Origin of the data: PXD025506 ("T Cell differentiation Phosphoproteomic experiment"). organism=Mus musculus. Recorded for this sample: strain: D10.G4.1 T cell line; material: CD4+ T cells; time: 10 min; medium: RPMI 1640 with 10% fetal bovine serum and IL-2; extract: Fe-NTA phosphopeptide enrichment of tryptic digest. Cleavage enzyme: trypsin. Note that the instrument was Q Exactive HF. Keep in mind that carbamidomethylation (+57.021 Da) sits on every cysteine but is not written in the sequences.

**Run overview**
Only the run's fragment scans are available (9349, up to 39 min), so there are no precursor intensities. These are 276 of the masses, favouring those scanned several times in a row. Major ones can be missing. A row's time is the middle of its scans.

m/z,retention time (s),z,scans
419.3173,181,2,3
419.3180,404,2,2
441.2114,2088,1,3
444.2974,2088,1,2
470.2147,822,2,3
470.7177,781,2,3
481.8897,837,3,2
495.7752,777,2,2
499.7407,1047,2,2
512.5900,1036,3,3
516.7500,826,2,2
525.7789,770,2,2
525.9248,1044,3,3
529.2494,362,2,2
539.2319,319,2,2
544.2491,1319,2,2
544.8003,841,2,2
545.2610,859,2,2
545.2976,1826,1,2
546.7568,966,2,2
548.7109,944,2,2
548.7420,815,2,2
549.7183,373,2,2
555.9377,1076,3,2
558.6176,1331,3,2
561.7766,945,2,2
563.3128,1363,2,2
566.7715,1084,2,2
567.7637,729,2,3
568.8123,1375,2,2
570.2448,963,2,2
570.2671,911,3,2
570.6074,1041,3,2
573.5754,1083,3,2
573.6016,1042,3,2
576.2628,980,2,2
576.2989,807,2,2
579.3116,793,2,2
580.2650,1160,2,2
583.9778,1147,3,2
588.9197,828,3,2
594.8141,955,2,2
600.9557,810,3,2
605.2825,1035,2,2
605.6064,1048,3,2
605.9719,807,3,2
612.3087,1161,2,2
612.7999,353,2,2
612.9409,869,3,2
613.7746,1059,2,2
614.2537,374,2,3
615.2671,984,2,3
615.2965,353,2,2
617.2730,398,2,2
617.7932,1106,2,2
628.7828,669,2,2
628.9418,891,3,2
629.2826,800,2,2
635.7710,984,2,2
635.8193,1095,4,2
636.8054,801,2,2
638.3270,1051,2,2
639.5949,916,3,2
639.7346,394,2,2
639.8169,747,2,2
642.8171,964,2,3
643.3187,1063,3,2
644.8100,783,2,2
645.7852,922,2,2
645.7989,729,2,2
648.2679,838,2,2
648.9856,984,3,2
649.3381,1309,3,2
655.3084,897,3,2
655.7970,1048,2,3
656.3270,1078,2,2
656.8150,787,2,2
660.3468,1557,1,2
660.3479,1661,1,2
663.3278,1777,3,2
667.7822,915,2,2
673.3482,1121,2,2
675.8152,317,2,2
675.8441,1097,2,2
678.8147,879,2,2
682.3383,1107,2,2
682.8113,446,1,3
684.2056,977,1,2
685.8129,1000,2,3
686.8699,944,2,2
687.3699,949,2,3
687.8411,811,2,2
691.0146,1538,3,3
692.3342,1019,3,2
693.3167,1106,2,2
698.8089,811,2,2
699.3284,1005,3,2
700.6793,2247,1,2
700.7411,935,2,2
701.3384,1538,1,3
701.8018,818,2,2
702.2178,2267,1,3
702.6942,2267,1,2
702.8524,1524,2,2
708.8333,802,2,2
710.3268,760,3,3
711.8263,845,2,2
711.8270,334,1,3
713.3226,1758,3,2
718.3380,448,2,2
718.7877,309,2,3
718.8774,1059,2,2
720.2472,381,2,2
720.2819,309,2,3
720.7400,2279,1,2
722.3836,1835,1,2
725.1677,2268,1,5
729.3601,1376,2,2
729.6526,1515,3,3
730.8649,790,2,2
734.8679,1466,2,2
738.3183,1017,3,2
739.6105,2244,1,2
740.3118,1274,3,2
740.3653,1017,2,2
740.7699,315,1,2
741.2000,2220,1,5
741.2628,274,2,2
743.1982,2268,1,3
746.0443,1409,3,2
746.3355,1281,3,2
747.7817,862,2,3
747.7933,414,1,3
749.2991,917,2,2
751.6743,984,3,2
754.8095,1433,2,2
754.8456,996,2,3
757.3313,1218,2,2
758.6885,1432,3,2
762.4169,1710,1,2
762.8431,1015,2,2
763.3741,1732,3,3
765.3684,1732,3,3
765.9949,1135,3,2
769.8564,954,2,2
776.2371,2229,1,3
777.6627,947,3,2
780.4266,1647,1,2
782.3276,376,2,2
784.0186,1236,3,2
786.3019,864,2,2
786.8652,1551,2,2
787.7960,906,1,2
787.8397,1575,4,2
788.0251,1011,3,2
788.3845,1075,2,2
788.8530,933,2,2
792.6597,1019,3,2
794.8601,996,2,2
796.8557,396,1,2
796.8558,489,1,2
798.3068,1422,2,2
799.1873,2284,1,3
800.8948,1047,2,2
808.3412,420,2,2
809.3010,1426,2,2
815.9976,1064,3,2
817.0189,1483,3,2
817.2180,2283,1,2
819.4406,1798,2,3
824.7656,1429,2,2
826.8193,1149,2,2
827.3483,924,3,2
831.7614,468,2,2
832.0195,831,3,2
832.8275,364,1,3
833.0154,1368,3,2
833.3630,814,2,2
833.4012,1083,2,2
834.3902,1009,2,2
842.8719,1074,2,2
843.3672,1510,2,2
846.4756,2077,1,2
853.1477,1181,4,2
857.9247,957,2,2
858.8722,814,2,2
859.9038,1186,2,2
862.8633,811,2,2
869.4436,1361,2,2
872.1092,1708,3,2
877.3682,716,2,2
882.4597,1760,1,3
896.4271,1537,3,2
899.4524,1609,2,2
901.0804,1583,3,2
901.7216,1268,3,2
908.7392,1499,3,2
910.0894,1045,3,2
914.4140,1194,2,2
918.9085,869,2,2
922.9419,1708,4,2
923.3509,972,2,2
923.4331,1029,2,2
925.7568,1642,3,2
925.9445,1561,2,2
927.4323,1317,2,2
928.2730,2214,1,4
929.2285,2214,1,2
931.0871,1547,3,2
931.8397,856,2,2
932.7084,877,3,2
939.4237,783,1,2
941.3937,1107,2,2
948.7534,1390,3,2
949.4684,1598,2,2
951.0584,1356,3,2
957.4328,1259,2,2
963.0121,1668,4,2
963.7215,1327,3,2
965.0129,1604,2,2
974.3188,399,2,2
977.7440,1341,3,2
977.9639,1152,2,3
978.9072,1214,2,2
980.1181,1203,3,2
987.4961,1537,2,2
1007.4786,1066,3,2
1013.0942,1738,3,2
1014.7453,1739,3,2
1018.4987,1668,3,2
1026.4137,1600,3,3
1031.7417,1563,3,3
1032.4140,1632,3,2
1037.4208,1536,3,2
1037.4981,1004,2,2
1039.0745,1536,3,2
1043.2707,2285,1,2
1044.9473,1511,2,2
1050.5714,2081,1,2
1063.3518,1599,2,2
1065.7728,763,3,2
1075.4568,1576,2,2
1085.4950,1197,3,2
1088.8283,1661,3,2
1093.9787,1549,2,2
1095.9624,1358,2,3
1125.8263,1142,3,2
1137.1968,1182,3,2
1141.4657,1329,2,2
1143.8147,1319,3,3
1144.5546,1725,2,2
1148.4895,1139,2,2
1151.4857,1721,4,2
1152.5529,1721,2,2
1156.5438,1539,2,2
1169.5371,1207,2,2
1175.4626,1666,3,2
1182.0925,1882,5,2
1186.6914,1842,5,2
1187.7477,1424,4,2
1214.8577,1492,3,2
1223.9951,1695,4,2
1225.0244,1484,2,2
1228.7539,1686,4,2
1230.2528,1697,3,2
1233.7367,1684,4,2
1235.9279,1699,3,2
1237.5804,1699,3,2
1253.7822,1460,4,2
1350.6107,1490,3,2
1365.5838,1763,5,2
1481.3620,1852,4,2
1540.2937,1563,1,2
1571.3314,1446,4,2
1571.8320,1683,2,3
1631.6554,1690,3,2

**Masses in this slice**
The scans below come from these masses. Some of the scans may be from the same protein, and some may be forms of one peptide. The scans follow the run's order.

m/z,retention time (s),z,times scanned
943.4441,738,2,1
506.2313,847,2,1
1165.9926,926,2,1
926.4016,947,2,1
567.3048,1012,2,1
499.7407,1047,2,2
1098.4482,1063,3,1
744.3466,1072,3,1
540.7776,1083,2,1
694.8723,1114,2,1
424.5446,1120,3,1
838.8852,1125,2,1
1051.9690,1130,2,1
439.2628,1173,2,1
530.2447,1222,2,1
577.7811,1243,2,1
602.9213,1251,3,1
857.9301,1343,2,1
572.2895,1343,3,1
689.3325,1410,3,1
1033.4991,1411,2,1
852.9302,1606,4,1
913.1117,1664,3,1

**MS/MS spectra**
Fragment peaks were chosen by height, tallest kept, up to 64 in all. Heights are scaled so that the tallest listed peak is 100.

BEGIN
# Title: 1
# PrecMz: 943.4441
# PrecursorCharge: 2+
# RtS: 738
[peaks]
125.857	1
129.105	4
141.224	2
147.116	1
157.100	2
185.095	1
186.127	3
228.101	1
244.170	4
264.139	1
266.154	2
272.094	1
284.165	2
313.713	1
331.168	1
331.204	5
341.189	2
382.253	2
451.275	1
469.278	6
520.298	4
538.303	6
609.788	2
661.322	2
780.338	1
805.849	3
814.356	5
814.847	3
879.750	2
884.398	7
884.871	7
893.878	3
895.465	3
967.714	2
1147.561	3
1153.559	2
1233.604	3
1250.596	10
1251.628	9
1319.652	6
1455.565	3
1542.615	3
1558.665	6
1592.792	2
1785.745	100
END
Call: SPVGKS(ph)PPATGSAYGSSQK (good, 90%)
Fragment ions: y1 +K at 147.116 | y9 at 884.398 | y12 +PAT at 1153.559 | y13 +P at 1250.596 | b2 +SP at 185.095 | b3 +V at 284.165 | b4 +G at 341.189 | b5 +K at 469.278 | y1-H2O at 129.105 | y13-NH3 at 1233.604 | y14-H3PO4 at 1319.652 | b3-H2O at 266.154 | b5-H2O at 451.275 | b6-H3PO4 at 538.303 | a2 at 157.100

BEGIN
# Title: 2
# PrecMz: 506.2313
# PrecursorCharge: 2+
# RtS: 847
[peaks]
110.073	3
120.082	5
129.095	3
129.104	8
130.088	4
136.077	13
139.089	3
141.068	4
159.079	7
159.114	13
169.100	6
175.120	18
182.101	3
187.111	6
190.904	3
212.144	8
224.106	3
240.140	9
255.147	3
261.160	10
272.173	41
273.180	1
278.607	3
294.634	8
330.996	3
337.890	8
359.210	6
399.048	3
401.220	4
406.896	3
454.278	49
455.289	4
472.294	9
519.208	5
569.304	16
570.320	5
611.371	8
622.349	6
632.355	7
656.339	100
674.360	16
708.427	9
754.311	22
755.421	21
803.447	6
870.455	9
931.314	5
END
Call: ASVSDLS(ph)PR (fair, 65%); alternatively ASVS(ph)DLSPR (speculative, 30%)
The site of the modification is ambiguous.
Fragment ions (best match): y1 +R at 175.120 | y2 +P at 272.173 | y6 at 754.311 | b2 +AS at 159.079 | y2-NH3 at 255.147 | y4-H3PO4 at 454.278 | y5-H3PO4 at 569.304 | y6-H3PO4 at 656.339 | b2-H2O at 141.068

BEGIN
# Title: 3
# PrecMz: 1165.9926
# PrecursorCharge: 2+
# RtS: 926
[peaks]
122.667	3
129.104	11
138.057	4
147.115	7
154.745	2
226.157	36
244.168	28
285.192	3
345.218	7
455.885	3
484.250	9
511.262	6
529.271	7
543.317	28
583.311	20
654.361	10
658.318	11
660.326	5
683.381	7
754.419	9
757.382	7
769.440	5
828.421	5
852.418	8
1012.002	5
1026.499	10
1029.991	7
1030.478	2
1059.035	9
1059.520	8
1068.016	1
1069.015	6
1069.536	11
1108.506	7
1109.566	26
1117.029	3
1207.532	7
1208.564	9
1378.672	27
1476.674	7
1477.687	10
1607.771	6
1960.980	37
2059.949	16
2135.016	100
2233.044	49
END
Call: SSPKEEVAS(ph)EPEEAAS(ph)PTTPK (firm, 99%)
Fragment ions: y1 +K at 147.115 | y2 +P at 244.168 | y3 +T at 345.218 | y5 +PT at 543.317 | y11 at 1207.532 | b5 at 529.271 | b6 +E at 658.318 | b7 +V at 757.382 | b8 +A at 828.421 | y1-H2O at 129.104 | y2-H2O at 226.157 | y7-H3PO4 at 683.381 | y8-H3PO4 at 754.419 | y11-H3PO4 at 1109.566 | y14-H3PO4 at 1476.674 | y19-H3PO4++ at 1029.991 | b5-H2O at 511.262 | b10-H3PO4 at 1026.499 | precursor-H3PO4++ at 1117.029 | int(PKEE) at 484.250 | y14-H3PO4 13C at 1477.687

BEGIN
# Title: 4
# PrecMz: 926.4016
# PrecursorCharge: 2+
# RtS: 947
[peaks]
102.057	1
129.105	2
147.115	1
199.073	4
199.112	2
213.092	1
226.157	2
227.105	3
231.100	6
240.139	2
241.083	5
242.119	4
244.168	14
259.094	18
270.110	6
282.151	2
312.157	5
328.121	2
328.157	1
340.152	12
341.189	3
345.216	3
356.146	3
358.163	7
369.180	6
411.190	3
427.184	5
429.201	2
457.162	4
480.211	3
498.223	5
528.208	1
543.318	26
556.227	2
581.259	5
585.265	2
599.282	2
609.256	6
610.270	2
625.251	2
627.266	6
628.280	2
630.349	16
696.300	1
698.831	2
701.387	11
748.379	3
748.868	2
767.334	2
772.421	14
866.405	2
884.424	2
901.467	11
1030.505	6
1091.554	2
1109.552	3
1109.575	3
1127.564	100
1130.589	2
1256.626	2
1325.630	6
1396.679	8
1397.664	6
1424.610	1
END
Compared with scan 3, the neutral mass is about 479.18 Da lighter. The peaks in common include that scan's y1, y2, y3 and y5.
Call: EEVAS(ph)EPEEAASPTTPK (firm, 99%)
Fragment ions: y1 +K at 147.115 | y2 +P at 244.168 | y3 +T at 345.216 | y5 +PT at 543.318 | y6 +S at 630.349 | y7 +A at 701.387 | y8 +A at 772.421 | y9 +E at 901.467 | y10 +E at 1030.505 | y11 +P at 1127.564 | b2 +EE at 259.094 | b3 +V at 358.163 | b4 +A at 429.201 | y1-H2O at 129.105 | y2-H2O at 226.157 | y11-H2O at 1109.552 | y13-H3PO4 at 1325.630 | y14-H3PO4 at 1396.679 | y14-H3PO4++ at 698.831 | y15-H3PO4++ at 748.379 | b2-H2O at 241.083 | b3-H2O at 340.152 | b4-H2O at 411.190 | b5-H3PO4 at 498.223 | b6-H3PO4 at 627.266 | a1 at 102.057 | a2 at 231.100 | int(EP) at 227.105 | int(EPE) at 356.146 | int(PEEA) at 427.184

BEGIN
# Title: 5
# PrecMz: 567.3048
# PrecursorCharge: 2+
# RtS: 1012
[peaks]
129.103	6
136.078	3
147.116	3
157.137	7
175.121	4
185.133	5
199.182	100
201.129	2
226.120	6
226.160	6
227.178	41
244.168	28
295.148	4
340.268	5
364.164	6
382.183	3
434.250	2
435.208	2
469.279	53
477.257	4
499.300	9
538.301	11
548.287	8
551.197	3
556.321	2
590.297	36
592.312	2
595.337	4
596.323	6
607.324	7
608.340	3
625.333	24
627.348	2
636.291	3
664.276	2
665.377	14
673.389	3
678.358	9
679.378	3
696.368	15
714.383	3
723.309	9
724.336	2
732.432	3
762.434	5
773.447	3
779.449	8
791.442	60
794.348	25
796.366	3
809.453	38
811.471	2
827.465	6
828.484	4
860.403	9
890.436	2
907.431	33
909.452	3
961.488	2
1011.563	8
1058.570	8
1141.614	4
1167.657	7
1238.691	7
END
Call: LILASS(ph)PQPK (fair, 65%); alternatively LILAS(ph)SPQPK (speculative, 30%)
The site of the modification is ambiguous.
Fragment ions (best match): y2 +PK at 244.168 | y4 +PQ at 469.279 | y6 +SS(ph) at 723.309 | y7 +A at 794.348 | y8 +L at 907.431 | b2 +LI at 227.178 | b8 at 890.436 | y1-H2O at 129.103 | y5-H3PO4 at 538.301 | y6-H3PO4 at 625.333 | y7-H3PO4 at 696.368 | y8-H3PO4 at 809.453 | a2 at 199.182 | int(PQ) at 226.120

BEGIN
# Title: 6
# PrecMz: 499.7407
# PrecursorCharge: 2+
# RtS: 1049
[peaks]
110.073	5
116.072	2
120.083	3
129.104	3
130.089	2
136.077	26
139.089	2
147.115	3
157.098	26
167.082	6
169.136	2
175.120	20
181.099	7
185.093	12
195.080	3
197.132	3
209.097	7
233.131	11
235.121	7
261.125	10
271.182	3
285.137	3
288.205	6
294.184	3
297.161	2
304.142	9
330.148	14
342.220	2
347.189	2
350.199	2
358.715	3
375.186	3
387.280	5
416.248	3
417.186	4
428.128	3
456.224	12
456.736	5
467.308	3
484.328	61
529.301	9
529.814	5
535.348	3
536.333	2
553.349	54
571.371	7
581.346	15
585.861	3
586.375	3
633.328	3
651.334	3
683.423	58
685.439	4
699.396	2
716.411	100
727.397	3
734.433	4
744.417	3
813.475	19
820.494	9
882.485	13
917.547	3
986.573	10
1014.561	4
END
Call: SPYS(ph)PVLR (firm, 99%)
Fragment ions: y1 +R at 175.120 | y2 +L at 288.205 | y4 +PV at 484.328 | y5 +S(ph) at 651.334 | y7++ +PY at 456.224 | b2 +SP at 185.093 | y2-NH3 at 271.182 | y5-H3PO4 at 553.349 | y6-H3PO4 at 716.411 | y6-H3PO4++ at 358.715 | y7-H3PO4 at 813.475 | b2-H2O at 167.082 | b3-H2O at 330.148 | a2 at 157.098 | int(PY-CO) at 233.131 | int(PY) at 261.125 | int(PYS(ph)) at 428.128 | imm(Y) at 136.077

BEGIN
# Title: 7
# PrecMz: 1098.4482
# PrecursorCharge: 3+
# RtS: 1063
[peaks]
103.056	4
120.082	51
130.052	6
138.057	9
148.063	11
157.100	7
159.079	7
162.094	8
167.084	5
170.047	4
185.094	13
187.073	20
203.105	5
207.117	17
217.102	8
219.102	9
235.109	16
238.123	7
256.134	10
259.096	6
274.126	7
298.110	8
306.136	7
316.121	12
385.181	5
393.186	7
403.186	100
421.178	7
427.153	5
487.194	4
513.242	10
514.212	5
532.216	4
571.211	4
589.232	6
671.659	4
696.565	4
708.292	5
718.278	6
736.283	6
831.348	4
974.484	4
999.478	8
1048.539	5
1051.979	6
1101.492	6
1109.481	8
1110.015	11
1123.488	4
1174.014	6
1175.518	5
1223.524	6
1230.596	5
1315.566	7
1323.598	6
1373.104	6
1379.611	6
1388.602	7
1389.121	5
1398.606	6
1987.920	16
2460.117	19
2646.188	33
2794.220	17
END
Call: FSGEEGEIEDDES(ph)GTENREEKDSLQPSAE (tentative, 55%); alternatively FSGEEGEIEDDESGT(ph)ENREEKDSLQPSAE (speculative, 30%)
The site of the modification is ambiguous.
Fragment ions (best match): y1 +E at 148.063 | y2 +A at 219.102 | y3 +S at 306.136 | y4 +P at 403.186 | y9 at 974.484 | b2 +FS at 235.109 | b4 +GE at 421.178 | b7 +EGE at 736.283 | y1-H2O at 130.052 | y4-H2O at 385.181 | y5-H2O at 513.242 | y5-NH3 at 514.212 | y18-H3PO4 at 1987.920 | y19-H3PO4++ at 1051.979 | y20-H3PO4++ at 1109.481 | y21-H3PO4++ at 1174.014 | y22-H3PO4 at 2460.117 | y24-H3PO4 at 2646.188 | y24-H3PO4++ at 1323.598 | b2-H2O at 217.102 | b3-H2O at 274.126 | b5-H2O at 532.216 | b6-H2O at 589.232 | b7-H2O at 718.278 | b8-H2O at 831.348 | a2 at 207.117 | a7 at 708.292 | int(PS-CO) at 157.100 | int(GT) at 159.079 | int(PS-H2O) at 167.084 | int(PS) at 185.094 | int(GE) at 187.073 | int(EE) at 259.096 | imm(F) at 120.082

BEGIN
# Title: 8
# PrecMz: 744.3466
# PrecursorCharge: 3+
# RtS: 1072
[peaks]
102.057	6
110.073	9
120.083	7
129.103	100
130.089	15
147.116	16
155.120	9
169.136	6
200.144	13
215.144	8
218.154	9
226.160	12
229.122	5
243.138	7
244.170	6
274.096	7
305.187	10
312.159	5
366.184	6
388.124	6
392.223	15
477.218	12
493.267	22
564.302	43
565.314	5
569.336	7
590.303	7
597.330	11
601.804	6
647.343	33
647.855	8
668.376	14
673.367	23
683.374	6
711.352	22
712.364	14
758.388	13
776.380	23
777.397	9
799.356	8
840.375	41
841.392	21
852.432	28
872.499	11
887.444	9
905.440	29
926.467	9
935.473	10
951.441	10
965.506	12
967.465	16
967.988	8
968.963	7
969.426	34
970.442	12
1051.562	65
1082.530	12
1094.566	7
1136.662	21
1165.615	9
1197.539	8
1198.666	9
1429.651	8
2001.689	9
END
Call: KAPKEELAS(ph)DLEEM(ox)ATSSAK (firm, 99%)
Fragment ions: y1 +K at 147.116 | y2 +A at 218.154 | y3 +S at 305.187 | y4 +S at 392.223 | y5 +T at 493.267 | y6 +A at 564.302 | y7 +M(ox) at 711.352 | y8 +E at 840.375 | y9 +E at 969.426 | y10 +L at 1082.530 | y11 +D at 1197.539 | b2 +KA at 200.144 | b6 at 683.374 | y1-H2O at 129.103 | y1-NH3 at 130.089 | y8-CH4SO at 776.380 | y18-H3PO4++ at 967.465 | b10-H3PO4 at 1051.562 | b12-H3PO4++ at 647.343 | int(PKEEL) at 597.330 | imm(E) at 102.057

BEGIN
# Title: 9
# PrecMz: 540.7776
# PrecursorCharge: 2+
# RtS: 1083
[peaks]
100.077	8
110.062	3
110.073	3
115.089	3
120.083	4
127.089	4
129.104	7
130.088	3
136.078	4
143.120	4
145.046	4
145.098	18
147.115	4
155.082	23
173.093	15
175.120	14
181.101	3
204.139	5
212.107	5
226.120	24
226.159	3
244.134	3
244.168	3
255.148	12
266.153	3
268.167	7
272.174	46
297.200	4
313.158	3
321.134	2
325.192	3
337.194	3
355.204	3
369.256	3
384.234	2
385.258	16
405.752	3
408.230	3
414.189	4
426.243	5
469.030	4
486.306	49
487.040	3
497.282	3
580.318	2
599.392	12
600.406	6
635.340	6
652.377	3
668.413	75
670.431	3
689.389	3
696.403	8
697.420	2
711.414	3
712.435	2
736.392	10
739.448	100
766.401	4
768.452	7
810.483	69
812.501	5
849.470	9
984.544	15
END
Call: ATAAS(ph)LTIPR (firm, 99%)
Fragment ions: y1 +R at 175.120 | y2 +P at 272.174 | y3 +I at 385.258 | y4 +T at 486.306 | y5 +L at 599.392 | b2 +AT at 173.093 | b3 +A at 244.134 | y2-NH3 at 255.148 | y6-H3PO4 at 668.413 | y7-H3PO4 at 739.448 | y8-H3PO4 at 810.483 | y8-H3PO4++ at 405.752 | b2-H2O at 155.082 | b3-H2O at 226.120 | b8-H3PO4 at 711.414 | a2 at 145.098

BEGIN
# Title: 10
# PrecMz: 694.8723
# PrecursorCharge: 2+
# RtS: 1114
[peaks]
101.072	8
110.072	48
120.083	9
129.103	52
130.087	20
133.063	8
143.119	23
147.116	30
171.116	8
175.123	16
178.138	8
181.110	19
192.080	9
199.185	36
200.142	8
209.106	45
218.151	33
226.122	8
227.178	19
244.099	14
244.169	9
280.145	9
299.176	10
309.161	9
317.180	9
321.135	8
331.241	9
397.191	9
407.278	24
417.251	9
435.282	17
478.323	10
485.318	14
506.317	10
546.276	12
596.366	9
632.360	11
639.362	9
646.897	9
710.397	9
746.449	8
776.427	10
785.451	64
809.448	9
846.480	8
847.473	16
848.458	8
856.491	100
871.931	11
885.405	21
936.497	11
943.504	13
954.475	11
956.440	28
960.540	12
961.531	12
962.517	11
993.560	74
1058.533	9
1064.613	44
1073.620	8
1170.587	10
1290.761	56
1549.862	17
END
Call: LIAHAGS(ph)LTNLAK (good, 85%); alternatively LIAHAGSLT(ph)NLAK (speculative, 15%)
The site of the modification is ambiguous.
Fragment ions (best match): y1 +K at 147.116 | y2 +A at 218.151 | y3 +L at 331.241 | y9 at 954.475 | y10++ +H at 546.276 | b2 +LI at 227.178 | b4 +AH at 435.282 | b5 +A at 506.317 | b10 at 1058.533 | y1-H2O at 129.103 | y1-NH3 at 130.087 | y2-H2O at 200.142 | y9-H3PO4 at 856.491 | y10-H3PO4 at 993.560 | y11-H3PO4 at 1064.613 | b7-H3PO4 at 632.360 | b10-H3PO4 at 960.540 | b11-H3PO4 at 1073.620 | a2 at 199.185 | a5 at 478.323 | int(AHA) at 280.145 | int(NLA) at 299.176 | imm(H) at 110.072

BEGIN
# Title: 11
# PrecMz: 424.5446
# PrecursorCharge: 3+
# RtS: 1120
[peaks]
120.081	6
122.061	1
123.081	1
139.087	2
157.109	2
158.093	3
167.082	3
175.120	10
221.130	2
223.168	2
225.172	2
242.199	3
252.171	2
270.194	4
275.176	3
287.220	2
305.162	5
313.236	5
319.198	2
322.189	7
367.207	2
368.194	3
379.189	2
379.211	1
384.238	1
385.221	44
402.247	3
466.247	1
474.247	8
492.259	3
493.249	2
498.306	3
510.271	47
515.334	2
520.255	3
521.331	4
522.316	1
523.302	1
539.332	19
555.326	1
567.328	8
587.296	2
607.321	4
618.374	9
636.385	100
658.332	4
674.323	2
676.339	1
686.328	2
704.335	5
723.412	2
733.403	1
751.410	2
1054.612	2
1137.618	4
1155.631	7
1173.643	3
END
Call: RIDIS(ph)PSTFR (firm, 99%)
Fragment ions: y1 +R at 175.120 | y2 +F at 322.189 | y4 +ST at 510.271 | y5 +P at 607.321 | b2 +RI at 270.194 | b3 +D at 385.221 | b4 +I at 498.306 | y1-H2O at 157.109 | y1-NH3 at 158.093 | y2-NH3 at 305.162 | y4-H2O at 492.259 | y6-H3PO4 at 676.339 | b3-H2O at 367.207 | b3-NH3 at 368.194 | b5-H3PO4 at 567.328 | b7-H3PO4 at 751.410 | a2 at 242.199 | imm(F) at 120.081

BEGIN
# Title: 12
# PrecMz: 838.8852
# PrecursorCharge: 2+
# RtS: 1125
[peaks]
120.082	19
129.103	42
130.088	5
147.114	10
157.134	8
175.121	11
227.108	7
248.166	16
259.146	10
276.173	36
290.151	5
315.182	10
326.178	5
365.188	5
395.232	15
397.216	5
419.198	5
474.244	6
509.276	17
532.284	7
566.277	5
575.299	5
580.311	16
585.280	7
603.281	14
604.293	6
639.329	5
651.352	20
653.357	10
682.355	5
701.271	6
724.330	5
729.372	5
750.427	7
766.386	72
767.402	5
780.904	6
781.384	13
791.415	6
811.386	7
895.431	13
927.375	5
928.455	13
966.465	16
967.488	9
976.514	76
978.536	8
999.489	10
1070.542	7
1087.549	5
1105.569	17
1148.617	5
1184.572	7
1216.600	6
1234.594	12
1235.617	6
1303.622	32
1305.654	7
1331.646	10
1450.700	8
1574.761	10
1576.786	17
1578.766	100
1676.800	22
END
Call: KFS(ph)EEPEVAANFTK (firm, 99%)
Fragment ions: y1 +K at 147.114 | y2 +T at 248.166 | y3 +F at 395.232 | y4 +N at 509.276 | y5 +A at 580.311 | y6 +A at 651.352 | y7 +V at 750.427 | y9 +PE at 976.514 | y10 +E at 1105.569 | y11 +E at 1234.594 | b2 +KF at 276.173 | b5 +S(ph)EE at 701.271 | y1-H2O at 129.103 | y1-NH3 at 130.088 | y10-H2O at 1087.549 | y11-H2O at 1216.600 | y12-H3PO4 at 1303.622 | y13-H3PO4 at 1450.700 | b2-NH3 at 259.146 | b4-H3PO4 at 474.244 | b5-H3PO4 at 603.281 | b8-H3PO4 at 928.455 | b9-H3PO4 at 999.489 | b11-H3PO4 at 1184.572 | b12-H3PO4 at 1331.646 | imm(F) at 120.082

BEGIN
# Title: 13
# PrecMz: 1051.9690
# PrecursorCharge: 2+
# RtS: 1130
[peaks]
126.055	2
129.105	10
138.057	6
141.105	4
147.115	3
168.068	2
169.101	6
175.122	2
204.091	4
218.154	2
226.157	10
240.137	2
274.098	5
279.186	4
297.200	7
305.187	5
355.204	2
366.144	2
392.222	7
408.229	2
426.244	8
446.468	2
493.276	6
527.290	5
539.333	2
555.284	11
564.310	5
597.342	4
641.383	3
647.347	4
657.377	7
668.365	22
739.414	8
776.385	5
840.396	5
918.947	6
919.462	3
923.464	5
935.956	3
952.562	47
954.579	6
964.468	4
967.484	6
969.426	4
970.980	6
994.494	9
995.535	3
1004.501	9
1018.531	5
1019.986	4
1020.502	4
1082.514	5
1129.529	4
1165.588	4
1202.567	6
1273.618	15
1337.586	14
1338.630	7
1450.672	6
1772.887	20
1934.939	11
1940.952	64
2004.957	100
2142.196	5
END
Relative to scan 8, the neutral mass is about 128.09 Da lighter. Recurring here: that scan's y1, y2, y3, y4, y5, y6, y9 and y10. Moved by the same mass: scan 8's b6 to 555.284 (b5 here).
Call: APKEELAS(ph)DLEEM(ox)ATSSAK (firm, 99%)
Fragment ions: y1 +K at 147.115 | y2 +A at 218.154 | y3 +S at 305.187 | y4 +S at 392.222 | y5 +T at 493.276 | y6 +A at 564.310 | y8 +EM(ox) at 840.396 | y9 +E at 969.426 | y10 +L at 1082.514 | b2 +AP at 169.101 | b3 +K at 297.200 | b4 +E at 426.244 | b5 +E at 555.284 | b6 +L at 668.365 | b7 +A at 739.414 | y1-H2O at 129.105 | y7-CH4SO at 647.347 | y8-CH4SO at 776.385 | y13-H3PO4 at 1337.586 | y14-H3PO4 at 1450.672 | y17-H3PO4++ at 918.947 | y18-H3PO4++ at 967.484 | b3-H2O at 279.186 | b4-H2O at 408.229 | b9-H3PO4 at 923.464 | b11-H3PO4 at 1165.588 | a2 at 141.105 | a5 at 527.290

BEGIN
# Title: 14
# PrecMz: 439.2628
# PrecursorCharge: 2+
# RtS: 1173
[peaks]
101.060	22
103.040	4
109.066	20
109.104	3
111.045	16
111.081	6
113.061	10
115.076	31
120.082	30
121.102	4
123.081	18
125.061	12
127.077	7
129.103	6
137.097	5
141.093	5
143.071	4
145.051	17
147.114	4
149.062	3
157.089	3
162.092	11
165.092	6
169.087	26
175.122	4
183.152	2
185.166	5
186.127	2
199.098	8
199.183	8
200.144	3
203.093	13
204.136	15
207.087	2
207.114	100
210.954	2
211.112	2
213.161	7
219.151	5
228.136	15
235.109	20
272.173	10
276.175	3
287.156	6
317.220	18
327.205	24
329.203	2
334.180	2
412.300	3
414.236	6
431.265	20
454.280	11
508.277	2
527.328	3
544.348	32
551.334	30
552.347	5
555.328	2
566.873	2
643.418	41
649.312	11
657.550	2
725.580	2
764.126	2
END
Call: SFVLNLGK (firm, 99%)
Fragment ions: y1 +K at 147.114 | y2 +G at 204.136 | y3 +L at 317.220 | y4 +N at 431.265 | y5 +L at 544.348 | y6 +V at 643.418 | b2 +SF at 235.109 | b3 +V at 334.180 | y1-H2O at 129.103 | y4-NH3 at 414.236 | y5-NH3 at 527.328 | a2 at 207.114 | int(VL-CO) at 185.166 | int(VL) at 213.161 | int(LN) at 228.136 | int(VLN) at 327.205 | imm(F) at 120.082

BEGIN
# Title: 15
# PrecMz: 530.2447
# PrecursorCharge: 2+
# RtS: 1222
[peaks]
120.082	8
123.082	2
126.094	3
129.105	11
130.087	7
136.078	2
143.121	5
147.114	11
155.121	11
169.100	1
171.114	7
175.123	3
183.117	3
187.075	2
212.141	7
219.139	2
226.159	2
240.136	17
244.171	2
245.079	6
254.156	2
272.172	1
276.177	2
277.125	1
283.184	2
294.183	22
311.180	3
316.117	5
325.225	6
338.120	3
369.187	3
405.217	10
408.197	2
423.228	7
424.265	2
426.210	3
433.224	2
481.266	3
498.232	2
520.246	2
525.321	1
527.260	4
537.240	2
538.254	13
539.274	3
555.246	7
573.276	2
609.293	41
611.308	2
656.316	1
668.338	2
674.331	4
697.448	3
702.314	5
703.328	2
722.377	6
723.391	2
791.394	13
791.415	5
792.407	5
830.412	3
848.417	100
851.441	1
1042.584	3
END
Call: LGS(ph)LADEFK (firm, 99%)
Fragment ions: y1 +K at 147.114 | y2 +F at 294.183 | y3 +E at 423.228 | y4 +D at 538.254 | y5 +A at 609.293 | y6 +L at 722.377 | b2 +LG at 171.114 | y1-H2O at 129.105 | y1-NH3 at 130.087 | y3-H2O at 405.217 | y4-H2O at 520.246 | y7-H3PO4 at 791.394 | y8-H3PO4 at 848.417 | b3-H3PO4 at 240.136 | a2 at 143.121 | int(DE) at 245.079 | int(ADE) at 316.117 | imm(F) at 120.082

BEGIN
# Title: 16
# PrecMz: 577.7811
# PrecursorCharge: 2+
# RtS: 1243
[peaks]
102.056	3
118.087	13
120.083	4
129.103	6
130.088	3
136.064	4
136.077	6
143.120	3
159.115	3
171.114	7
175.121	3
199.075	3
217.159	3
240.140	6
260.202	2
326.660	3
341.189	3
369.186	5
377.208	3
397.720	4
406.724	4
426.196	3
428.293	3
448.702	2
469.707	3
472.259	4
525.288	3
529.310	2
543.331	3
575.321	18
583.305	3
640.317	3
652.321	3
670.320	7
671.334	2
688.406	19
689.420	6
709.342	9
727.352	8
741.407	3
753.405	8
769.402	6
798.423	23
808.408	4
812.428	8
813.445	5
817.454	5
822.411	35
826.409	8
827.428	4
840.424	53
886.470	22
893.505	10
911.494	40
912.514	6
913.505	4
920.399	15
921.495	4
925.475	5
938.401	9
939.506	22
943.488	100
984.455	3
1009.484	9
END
Call: LGS(ph)EIRDSVV (firm, 99%)
Fragment ions: y1 +V at 118.087 | y2 +V at 217.159 | y5 +RDS at 575.321 | y6 +I at 688.406 | y7 +E at 817.454 | y8 +S(ph) at 984.455 | b2 +LG at 171.114 | b7++ at 426.196 | b8 +S at 938.401 | b8++ at 469.707 | y8-H3PO4 at 886.470 | y9-H3PO4 at 943.488 | y9-H3PO4++ at 472.259 | b3-H3PO4 at 240.140 | b4-H3PO4 at 369.186 | b7-H3PO4 at 753.405 | b7-H3PO4++ at 377.208 | b8-H3PO4 at 840.424 | b8-H2O at 920.399 | b9-H3PO4 at 939.506 | a2 at 143.120 | imm(E) at 102.056

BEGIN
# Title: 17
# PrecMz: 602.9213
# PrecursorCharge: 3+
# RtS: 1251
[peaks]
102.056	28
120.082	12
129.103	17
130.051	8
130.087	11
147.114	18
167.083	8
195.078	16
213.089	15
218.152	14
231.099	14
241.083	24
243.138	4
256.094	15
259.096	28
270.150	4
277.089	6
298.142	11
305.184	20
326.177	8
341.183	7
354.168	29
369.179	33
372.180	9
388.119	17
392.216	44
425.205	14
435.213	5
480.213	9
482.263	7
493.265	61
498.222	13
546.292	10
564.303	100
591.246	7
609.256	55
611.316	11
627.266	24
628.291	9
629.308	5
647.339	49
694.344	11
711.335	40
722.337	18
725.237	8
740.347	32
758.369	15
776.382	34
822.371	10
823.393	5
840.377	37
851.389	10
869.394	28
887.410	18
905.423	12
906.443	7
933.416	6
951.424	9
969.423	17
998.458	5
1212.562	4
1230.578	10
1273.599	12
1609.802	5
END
Compared with scan 13, this peptide measures about 296.18 Da lighter. Shared peaks include scan 13's y1, y2, y3, y4, y5, y6, y8 and y9. Moved by the same mass: that scan's b5 to 259.096 (b2 here), b6 to 372.180 (b3 here).
Call: EELAS(ph)DLEEM(ox)ATSSAK (firm, 99%)
Fragment ions: y1 +K at 147.114 | y2 +A at 218.152 | y3 +S at 305.184 | y4 +S at 392.216 | y5 +T at 493.265 | y6 +A at 564.303 | y7 +M(ox) at 711.335 | y8 +E at 840.377 | y9 +E at 969.423 | b2 +EE at 259.096 | b3 +L at 372.180 | b6 +AS(ph)D at 725.237 | y1-H2O at 129.103 | y1-NH3 at 130.087 | y6-H2O at 546.292 | y7-CH4SO at 647.339 | y8-CH4SO at 776.382 | y8-H2O at 822.371 | y9-CH4SO at 905.423 | y9-H2O at 951.424 | b2-H2O at 241.083 | b3-H2O at 354.168 | b4-H2O at 425.205 | b6-H3PO4 at 627.266 | b7-H3PO4 at 740.347 | b8-H3PO4 at 869.394 | a1 at 102.056 | a2 at 231.099 | int(EM(ox)) at 277.089

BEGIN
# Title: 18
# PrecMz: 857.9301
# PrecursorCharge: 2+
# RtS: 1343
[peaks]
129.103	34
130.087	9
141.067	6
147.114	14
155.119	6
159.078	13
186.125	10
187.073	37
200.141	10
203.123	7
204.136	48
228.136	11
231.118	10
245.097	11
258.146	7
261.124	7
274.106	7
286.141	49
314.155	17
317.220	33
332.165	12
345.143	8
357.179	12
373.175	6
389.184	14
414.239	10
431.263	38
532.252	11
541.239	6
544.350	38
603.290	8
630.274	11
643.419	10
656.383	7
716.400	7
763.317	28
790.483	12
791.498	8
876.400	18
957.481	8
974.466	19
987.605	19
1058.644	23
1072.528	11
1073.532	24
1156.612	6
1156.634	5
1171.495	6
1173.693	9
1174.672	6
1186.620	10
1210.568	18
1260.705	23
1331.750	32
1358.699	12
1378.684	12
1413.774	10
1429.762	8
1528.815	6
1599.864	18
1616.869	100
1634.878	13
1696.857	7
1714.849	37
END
Relative to scan 14, this peptide measures about 837.33 Da heavier. Recurring here: that scan's y1, y2, y3, y4, y5 and y6. Shifted by that mass: scan 14's b3 to 1171.495 (b11 here).
Call: GEVASDAKS(ph)FVLNLGK (firm, 99%)
Fragment ions: y1 +K at 147.114 | y2 +G at 204.136 | y3 +L at 317.220 | y4 +N at 431.263 | y5 +L at 544.350 | y6 +V at 643.419 | y7 +F at 790.483 | y8 +S(ph) at 957.481 | y10 +AK at 1156.612 | y12 +SD at 1358.699 | b2 +GE at 187.073 | b3 +V at 286.141 | b4 +A at 357.179 | b7 +SDA at 630.274 | b11 at 1171.495 | y1-H2O at 129.103 | y1-NH3 at 130.087 | y2-H2O at 186.125 | y4-NH3 at 414.239 | y9-H3PO4 at 987.605 | y10-H3PO4 at 1058.644 | y12-H3PO4 at 1260.705 | y13-H3PO4 at 1331.750 | b10-H3PO4 at 974.466 | b11-H3PO4 at 1073.532 | b12-H3PO4 at 1186.620 | a2 at 159.078 | a3 at 258.146 | precursor at 1714.849 | int(AK) at 200.141 | int(LN) at 228.136 | int(ASD) at 274.106 | int(ASDA) at 345.143 | int(VASD) at 373.175

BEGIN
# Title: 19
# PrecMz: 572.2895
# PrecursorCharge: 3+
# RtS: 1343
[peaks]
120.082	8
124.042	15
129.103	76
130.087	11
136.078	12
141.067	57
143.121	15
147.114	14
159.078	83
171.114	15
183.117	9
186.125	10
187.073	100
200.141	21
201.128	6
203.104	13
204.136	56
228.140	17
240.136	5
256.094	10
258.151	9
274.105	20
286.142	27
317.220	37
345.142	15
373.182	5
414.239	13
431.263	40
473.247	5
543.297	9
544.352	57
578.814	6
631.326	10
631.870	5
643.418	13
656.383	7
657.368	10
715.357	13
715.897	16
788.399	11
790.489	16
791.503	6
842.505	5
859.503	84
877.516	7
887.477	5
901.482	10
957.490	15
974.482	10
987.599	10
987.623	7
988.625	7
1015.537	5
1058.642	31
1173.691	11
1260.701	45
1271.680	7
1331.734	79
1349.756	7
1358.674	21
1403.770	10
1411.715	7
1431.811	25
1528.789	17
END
The same neutral mass as scan 18, in a different charge state and at about the same time. Recurring here: scan 18's y2, y3, y4, y5, y6, y7, y8 and y12.
Call: GEVASDAKS(ph)FVLNLGK (firm, 99%)
Fragment ions: y1 +K at 147.114 | y2 +G at 204.136 | y3 +L at 317.220 | y4 +N at 431.263 | y5 +L at 544.352 | y6 +V at 643.418 | y7 +F at 790.489 | y8 +S(ph) at 957.490 | y9++ +K at 543.297 | y10++ +A at 578.814 | y12 +SD at 1358.674 | y13++ +A at 715.357 | y14 +V at 1528.789 | b2 +GE at 187.073 | b3 +V at 286.142 | y1-H2O at 129.103 | y1-NH3 at 130.087 | y2-H2O at 186.125 | y4-NH3 at 414.239 | y8-H3PO4 at 859.503 | y9-H3PO4 at 987.599 | y10-H3PO4 at 1058.642 | y12-H3PO4 at 1260.701 | y13-H3PO4 at 1331.734 | y13-H2O at 1411.715 | a2 at 159.078 | int(VA-CO) at 143.121 | int(VA) at 171.114 | int(AK) at 200.141 | int(ASD-H2O) at 256.094 | int(ASD) at 274.105 | int(ASDA) at 345.142 | imm(F) at 120.082

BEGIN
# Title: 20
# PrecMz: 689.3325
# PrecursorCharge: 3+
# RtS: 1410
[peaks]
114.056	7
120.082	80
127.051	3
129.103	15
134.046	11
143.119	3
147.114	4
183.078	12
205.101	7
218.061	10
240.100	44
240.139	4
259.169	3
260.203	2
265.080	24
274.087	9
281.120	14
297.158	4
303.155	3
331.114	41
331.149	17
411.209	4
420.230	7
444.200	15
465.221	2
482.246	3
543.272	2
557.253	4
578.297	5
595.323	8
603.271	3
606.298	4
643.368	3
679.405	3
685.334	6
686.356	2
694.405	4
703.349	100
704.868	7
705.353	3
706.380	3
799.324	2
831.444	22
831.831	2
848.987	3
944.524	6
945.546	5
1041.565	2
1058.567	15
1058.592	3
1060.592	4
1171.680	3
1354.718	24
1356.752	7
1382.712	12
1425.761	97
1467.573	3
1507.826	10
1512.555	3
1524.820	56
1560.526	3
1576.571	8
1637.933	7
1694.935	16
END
Call: (ac)-ACGLVAS(ph)NLNLKPGECLK (firm, 99%)
Fragment ions: y1 +K at 147.114 | y2 +L at 260.203 | y3 +C at 420.230 | y5 +GE at 606.298 | y6 +P at 703.349 | y7 +K at 831.444 | y8 +L at 944.524 | y9 +N at 1058.567 | b1 +(ac)-A at 114.056 | b2 +C at 274.087 | b3 +G at 331.114 | b4 +L at 444.200 | y1-H2O at 129.103 | y6-H2O at 685.334 | y12-H3PO4 at 1354.718 | y13-H3PO4 at 1425.761 | y14-H3PO4 at 1524.820 | y15-H3PO4 at 1637.933 | y16-H3PO4 at 1694.935 | int(CG) at 218.061

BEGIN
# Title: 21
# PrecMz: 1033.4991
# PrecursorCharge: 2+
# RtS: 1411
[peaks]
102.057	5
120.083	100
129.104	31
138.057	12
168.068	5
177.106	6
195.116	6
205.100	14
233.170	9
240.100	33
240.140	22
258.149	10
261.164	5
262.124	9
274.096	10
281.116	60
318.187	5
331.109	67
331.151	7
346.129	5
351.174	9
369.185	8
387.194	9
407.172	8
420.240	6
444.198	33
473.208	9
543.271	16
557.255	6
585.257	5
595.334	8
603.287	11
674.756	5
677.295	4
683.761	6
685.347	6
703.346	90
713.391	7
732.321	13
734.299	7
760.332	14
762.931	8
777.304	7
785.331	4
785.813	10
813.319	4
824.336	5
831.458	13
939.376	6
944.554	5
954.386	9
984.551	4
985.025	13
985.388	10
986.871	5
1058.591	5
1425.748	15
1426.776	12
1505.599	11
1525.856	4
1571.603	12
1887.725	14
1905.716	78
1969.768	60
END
The same neutral mass as scan 20, at another charge and at about the same time. Shared peaks include scan 20's b3, b4 and y6.
Call: (ac)-ACGLVAS(ph)NLNLKPGECLK (tentative, 60%)
Fragment ions: y6 at 703.346 | b3 +(ac)-ACG at 331.109 | b4 +L at 444.198 | y6-H2O at 685.347 | y13-H3PO4 at 1425.748 | y13-H3PO4++ at 713.391

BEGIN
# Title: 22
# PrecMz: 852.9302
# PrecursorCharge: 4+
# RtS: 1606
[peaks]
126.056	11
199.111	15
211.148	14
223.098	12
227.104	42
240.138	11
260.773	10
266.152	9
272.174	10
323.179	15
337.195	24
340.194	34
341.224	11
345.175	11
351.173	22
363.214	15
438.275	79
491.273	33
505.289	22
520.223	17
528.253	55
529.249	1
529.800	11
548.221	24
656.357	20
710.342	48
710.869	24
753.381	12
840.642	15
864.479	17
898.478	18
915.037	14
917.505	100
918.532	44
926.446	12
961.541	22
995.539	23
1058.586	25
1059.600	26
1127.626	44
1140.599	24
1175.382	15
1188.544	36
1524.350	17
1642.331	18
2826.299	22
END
Call: NQQQGLTGPAPPPAQPPAAPAPPS(ph)PPFGFQLPR (tentative, 60%)
Fragment ions: y2 +PR at 272.174 | y7 at 864.479 | y8 +P at 961.541 | y9 +P at 1058.586 | y9++ at 529.800 | y12++ +PPS(ph) at 710.342 | y10-H3PO4 at 1127.626

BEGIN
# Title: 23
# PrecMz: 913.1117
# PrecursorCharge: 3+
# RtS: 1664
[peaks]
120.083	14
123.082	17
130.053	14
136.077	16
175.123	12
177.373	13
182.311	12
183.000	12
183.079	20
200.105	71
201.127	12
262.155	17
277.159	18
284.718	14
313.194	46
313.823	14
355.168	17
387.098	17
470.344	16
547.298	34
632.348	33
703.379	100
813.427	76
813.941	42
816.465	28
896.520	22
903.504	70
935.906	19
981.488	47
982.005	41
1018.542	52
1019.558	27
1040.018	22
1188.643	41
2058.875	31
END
Call: AQLYLAPTSS(ph)PPNEGLDSLAQELSR (tentative, 50%); alternatively AQLY(ph)LAPTSSPPNEGLDSLAQELSR (speculative, 15%); alternatively AQLYLAPTS(ph)SPPNEGLDSLAQELSR (speculative, 10%); alternatively AQLYLAPT(ph)SSPPNEGLDSLAQELSR (speculative, 10%)
The site of the modification is ambiguous.
Fragment ions (best match): y1 +R at 175.123 | y2 +S at 262.155 | y5 +QEL at 632.348 | y6 +A at 703.379 | y7 +L at 816.465 | y8 +S at 903.504 | y9 +D at 1018.542 | y11 +GL at 1188.643 | y15++ at 813.427 | b2 +AQ at 200.105 | b3 +L at 313.194 | b2-NH3 at 183.079 | imm(Y) at 136.077

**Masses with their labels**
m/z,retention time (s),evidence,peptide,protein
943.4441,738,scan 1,SPVGKS(ph)PPATGSAYGSSQK,Thrap3
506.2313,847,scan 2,ASVSDLS(ph)PR (site uncertain),Thrap3
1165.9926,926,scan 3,SSPKEEVAS(ph)EPEEAAS(ph)PTTPK,Nop56
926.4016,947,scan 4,EEVAS(ph)EPEEAASPTTPK,Nop56
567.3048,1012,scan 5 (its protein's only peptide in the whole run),LILASS(ph)PQPK (site uncertain),Fam193a (rests on one peptide)
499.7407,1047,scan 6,SPYS(ph)PVLR,Cdk13
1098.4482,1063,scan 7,FSGEEGEIEDDES(ph)GTENREEKDSLQPSAE (site uncertain),Thrap3
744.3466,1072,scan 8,KAPKEELAS(ph)DLEEM(ox)ATSSAK,Nop56
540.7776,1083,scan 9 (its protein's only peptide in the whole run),ATAAS(ph)LTIPR,Tapbp (rests on one peptide)
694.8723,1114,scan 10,LIAHAGS(ph)LTNLAK (site uncertain),Nop56
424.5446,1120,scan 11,RIDIS(ph)PSTFR,Thrap3
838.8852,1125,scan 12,KFS(ph)EEPEVAANFTK,Nop56
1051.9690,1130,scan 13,APKEELAS(ph)DLEEM(ox)ATSSAK,Nop56
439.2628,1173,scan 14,SFVLNLGK,Lgals1
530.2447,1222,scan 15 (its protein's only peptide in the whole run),LGS(ph)LADEFK,Xrcc6 (rests on one peptide)
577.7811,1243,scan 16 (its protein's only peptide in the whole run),LGS(ph)EIRDSVV,Sema4b (rests on one peptide)
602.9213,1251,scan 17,EELAS(ph)DLEEM(ox)ATSSAK,Nop56
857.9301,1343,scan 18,GEVASDAKS(ph)FVLNLGK,Lgals1
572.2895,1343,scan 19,GEVASDAKS(ph)FVLNLGK,Lgals1
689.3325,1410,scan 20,(ac)-ACGLVAS(ph)NLNLKPGECLK,Lgals1
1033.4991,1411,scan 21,(ac)-ACGLVAS(ph)NLNLKPGECLK (uncertain),"Lgals1, if the peptide is right"
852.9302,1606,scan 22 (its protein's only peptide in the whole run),NQQQGLTGPAPPPAQPPAAPAPPS(ph)PPFGFQLPR (uncertain),"Zfp36l2, if the peptide is right (rests on one peptide)"
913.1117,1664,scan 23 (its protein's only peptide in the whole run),AQLYLAPTSS(ph)PPNEGLDSLAQELSR (site uncertain),Cntrob (rests on one peptide)

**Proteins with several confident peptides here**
- Scans 1, 2, 7 and 11: 4 peptides of Thyroid hormone receptor-associated protein 3 (Thrap3, Q569Z6). These scans cover residues 237-245, 315-333, 675-684 and 923-951 of its 951 residues.
- Scans 3, 4, 8, 10, 12, 13 and 17: 7 peptides of Nucleolar protein 56 (Nop56, Q9D6Z1). These scans cover residues 308-320, 505-524, 528-548 and 552-565 of its 580 residues.
- Scans 14, 18, 19 and 20: 3 peptides of Galectin-1 (Lgals1, P16045). These scans cover residues 2-19 and 22-37 of its 135 residues. Scan 21 may belong here too.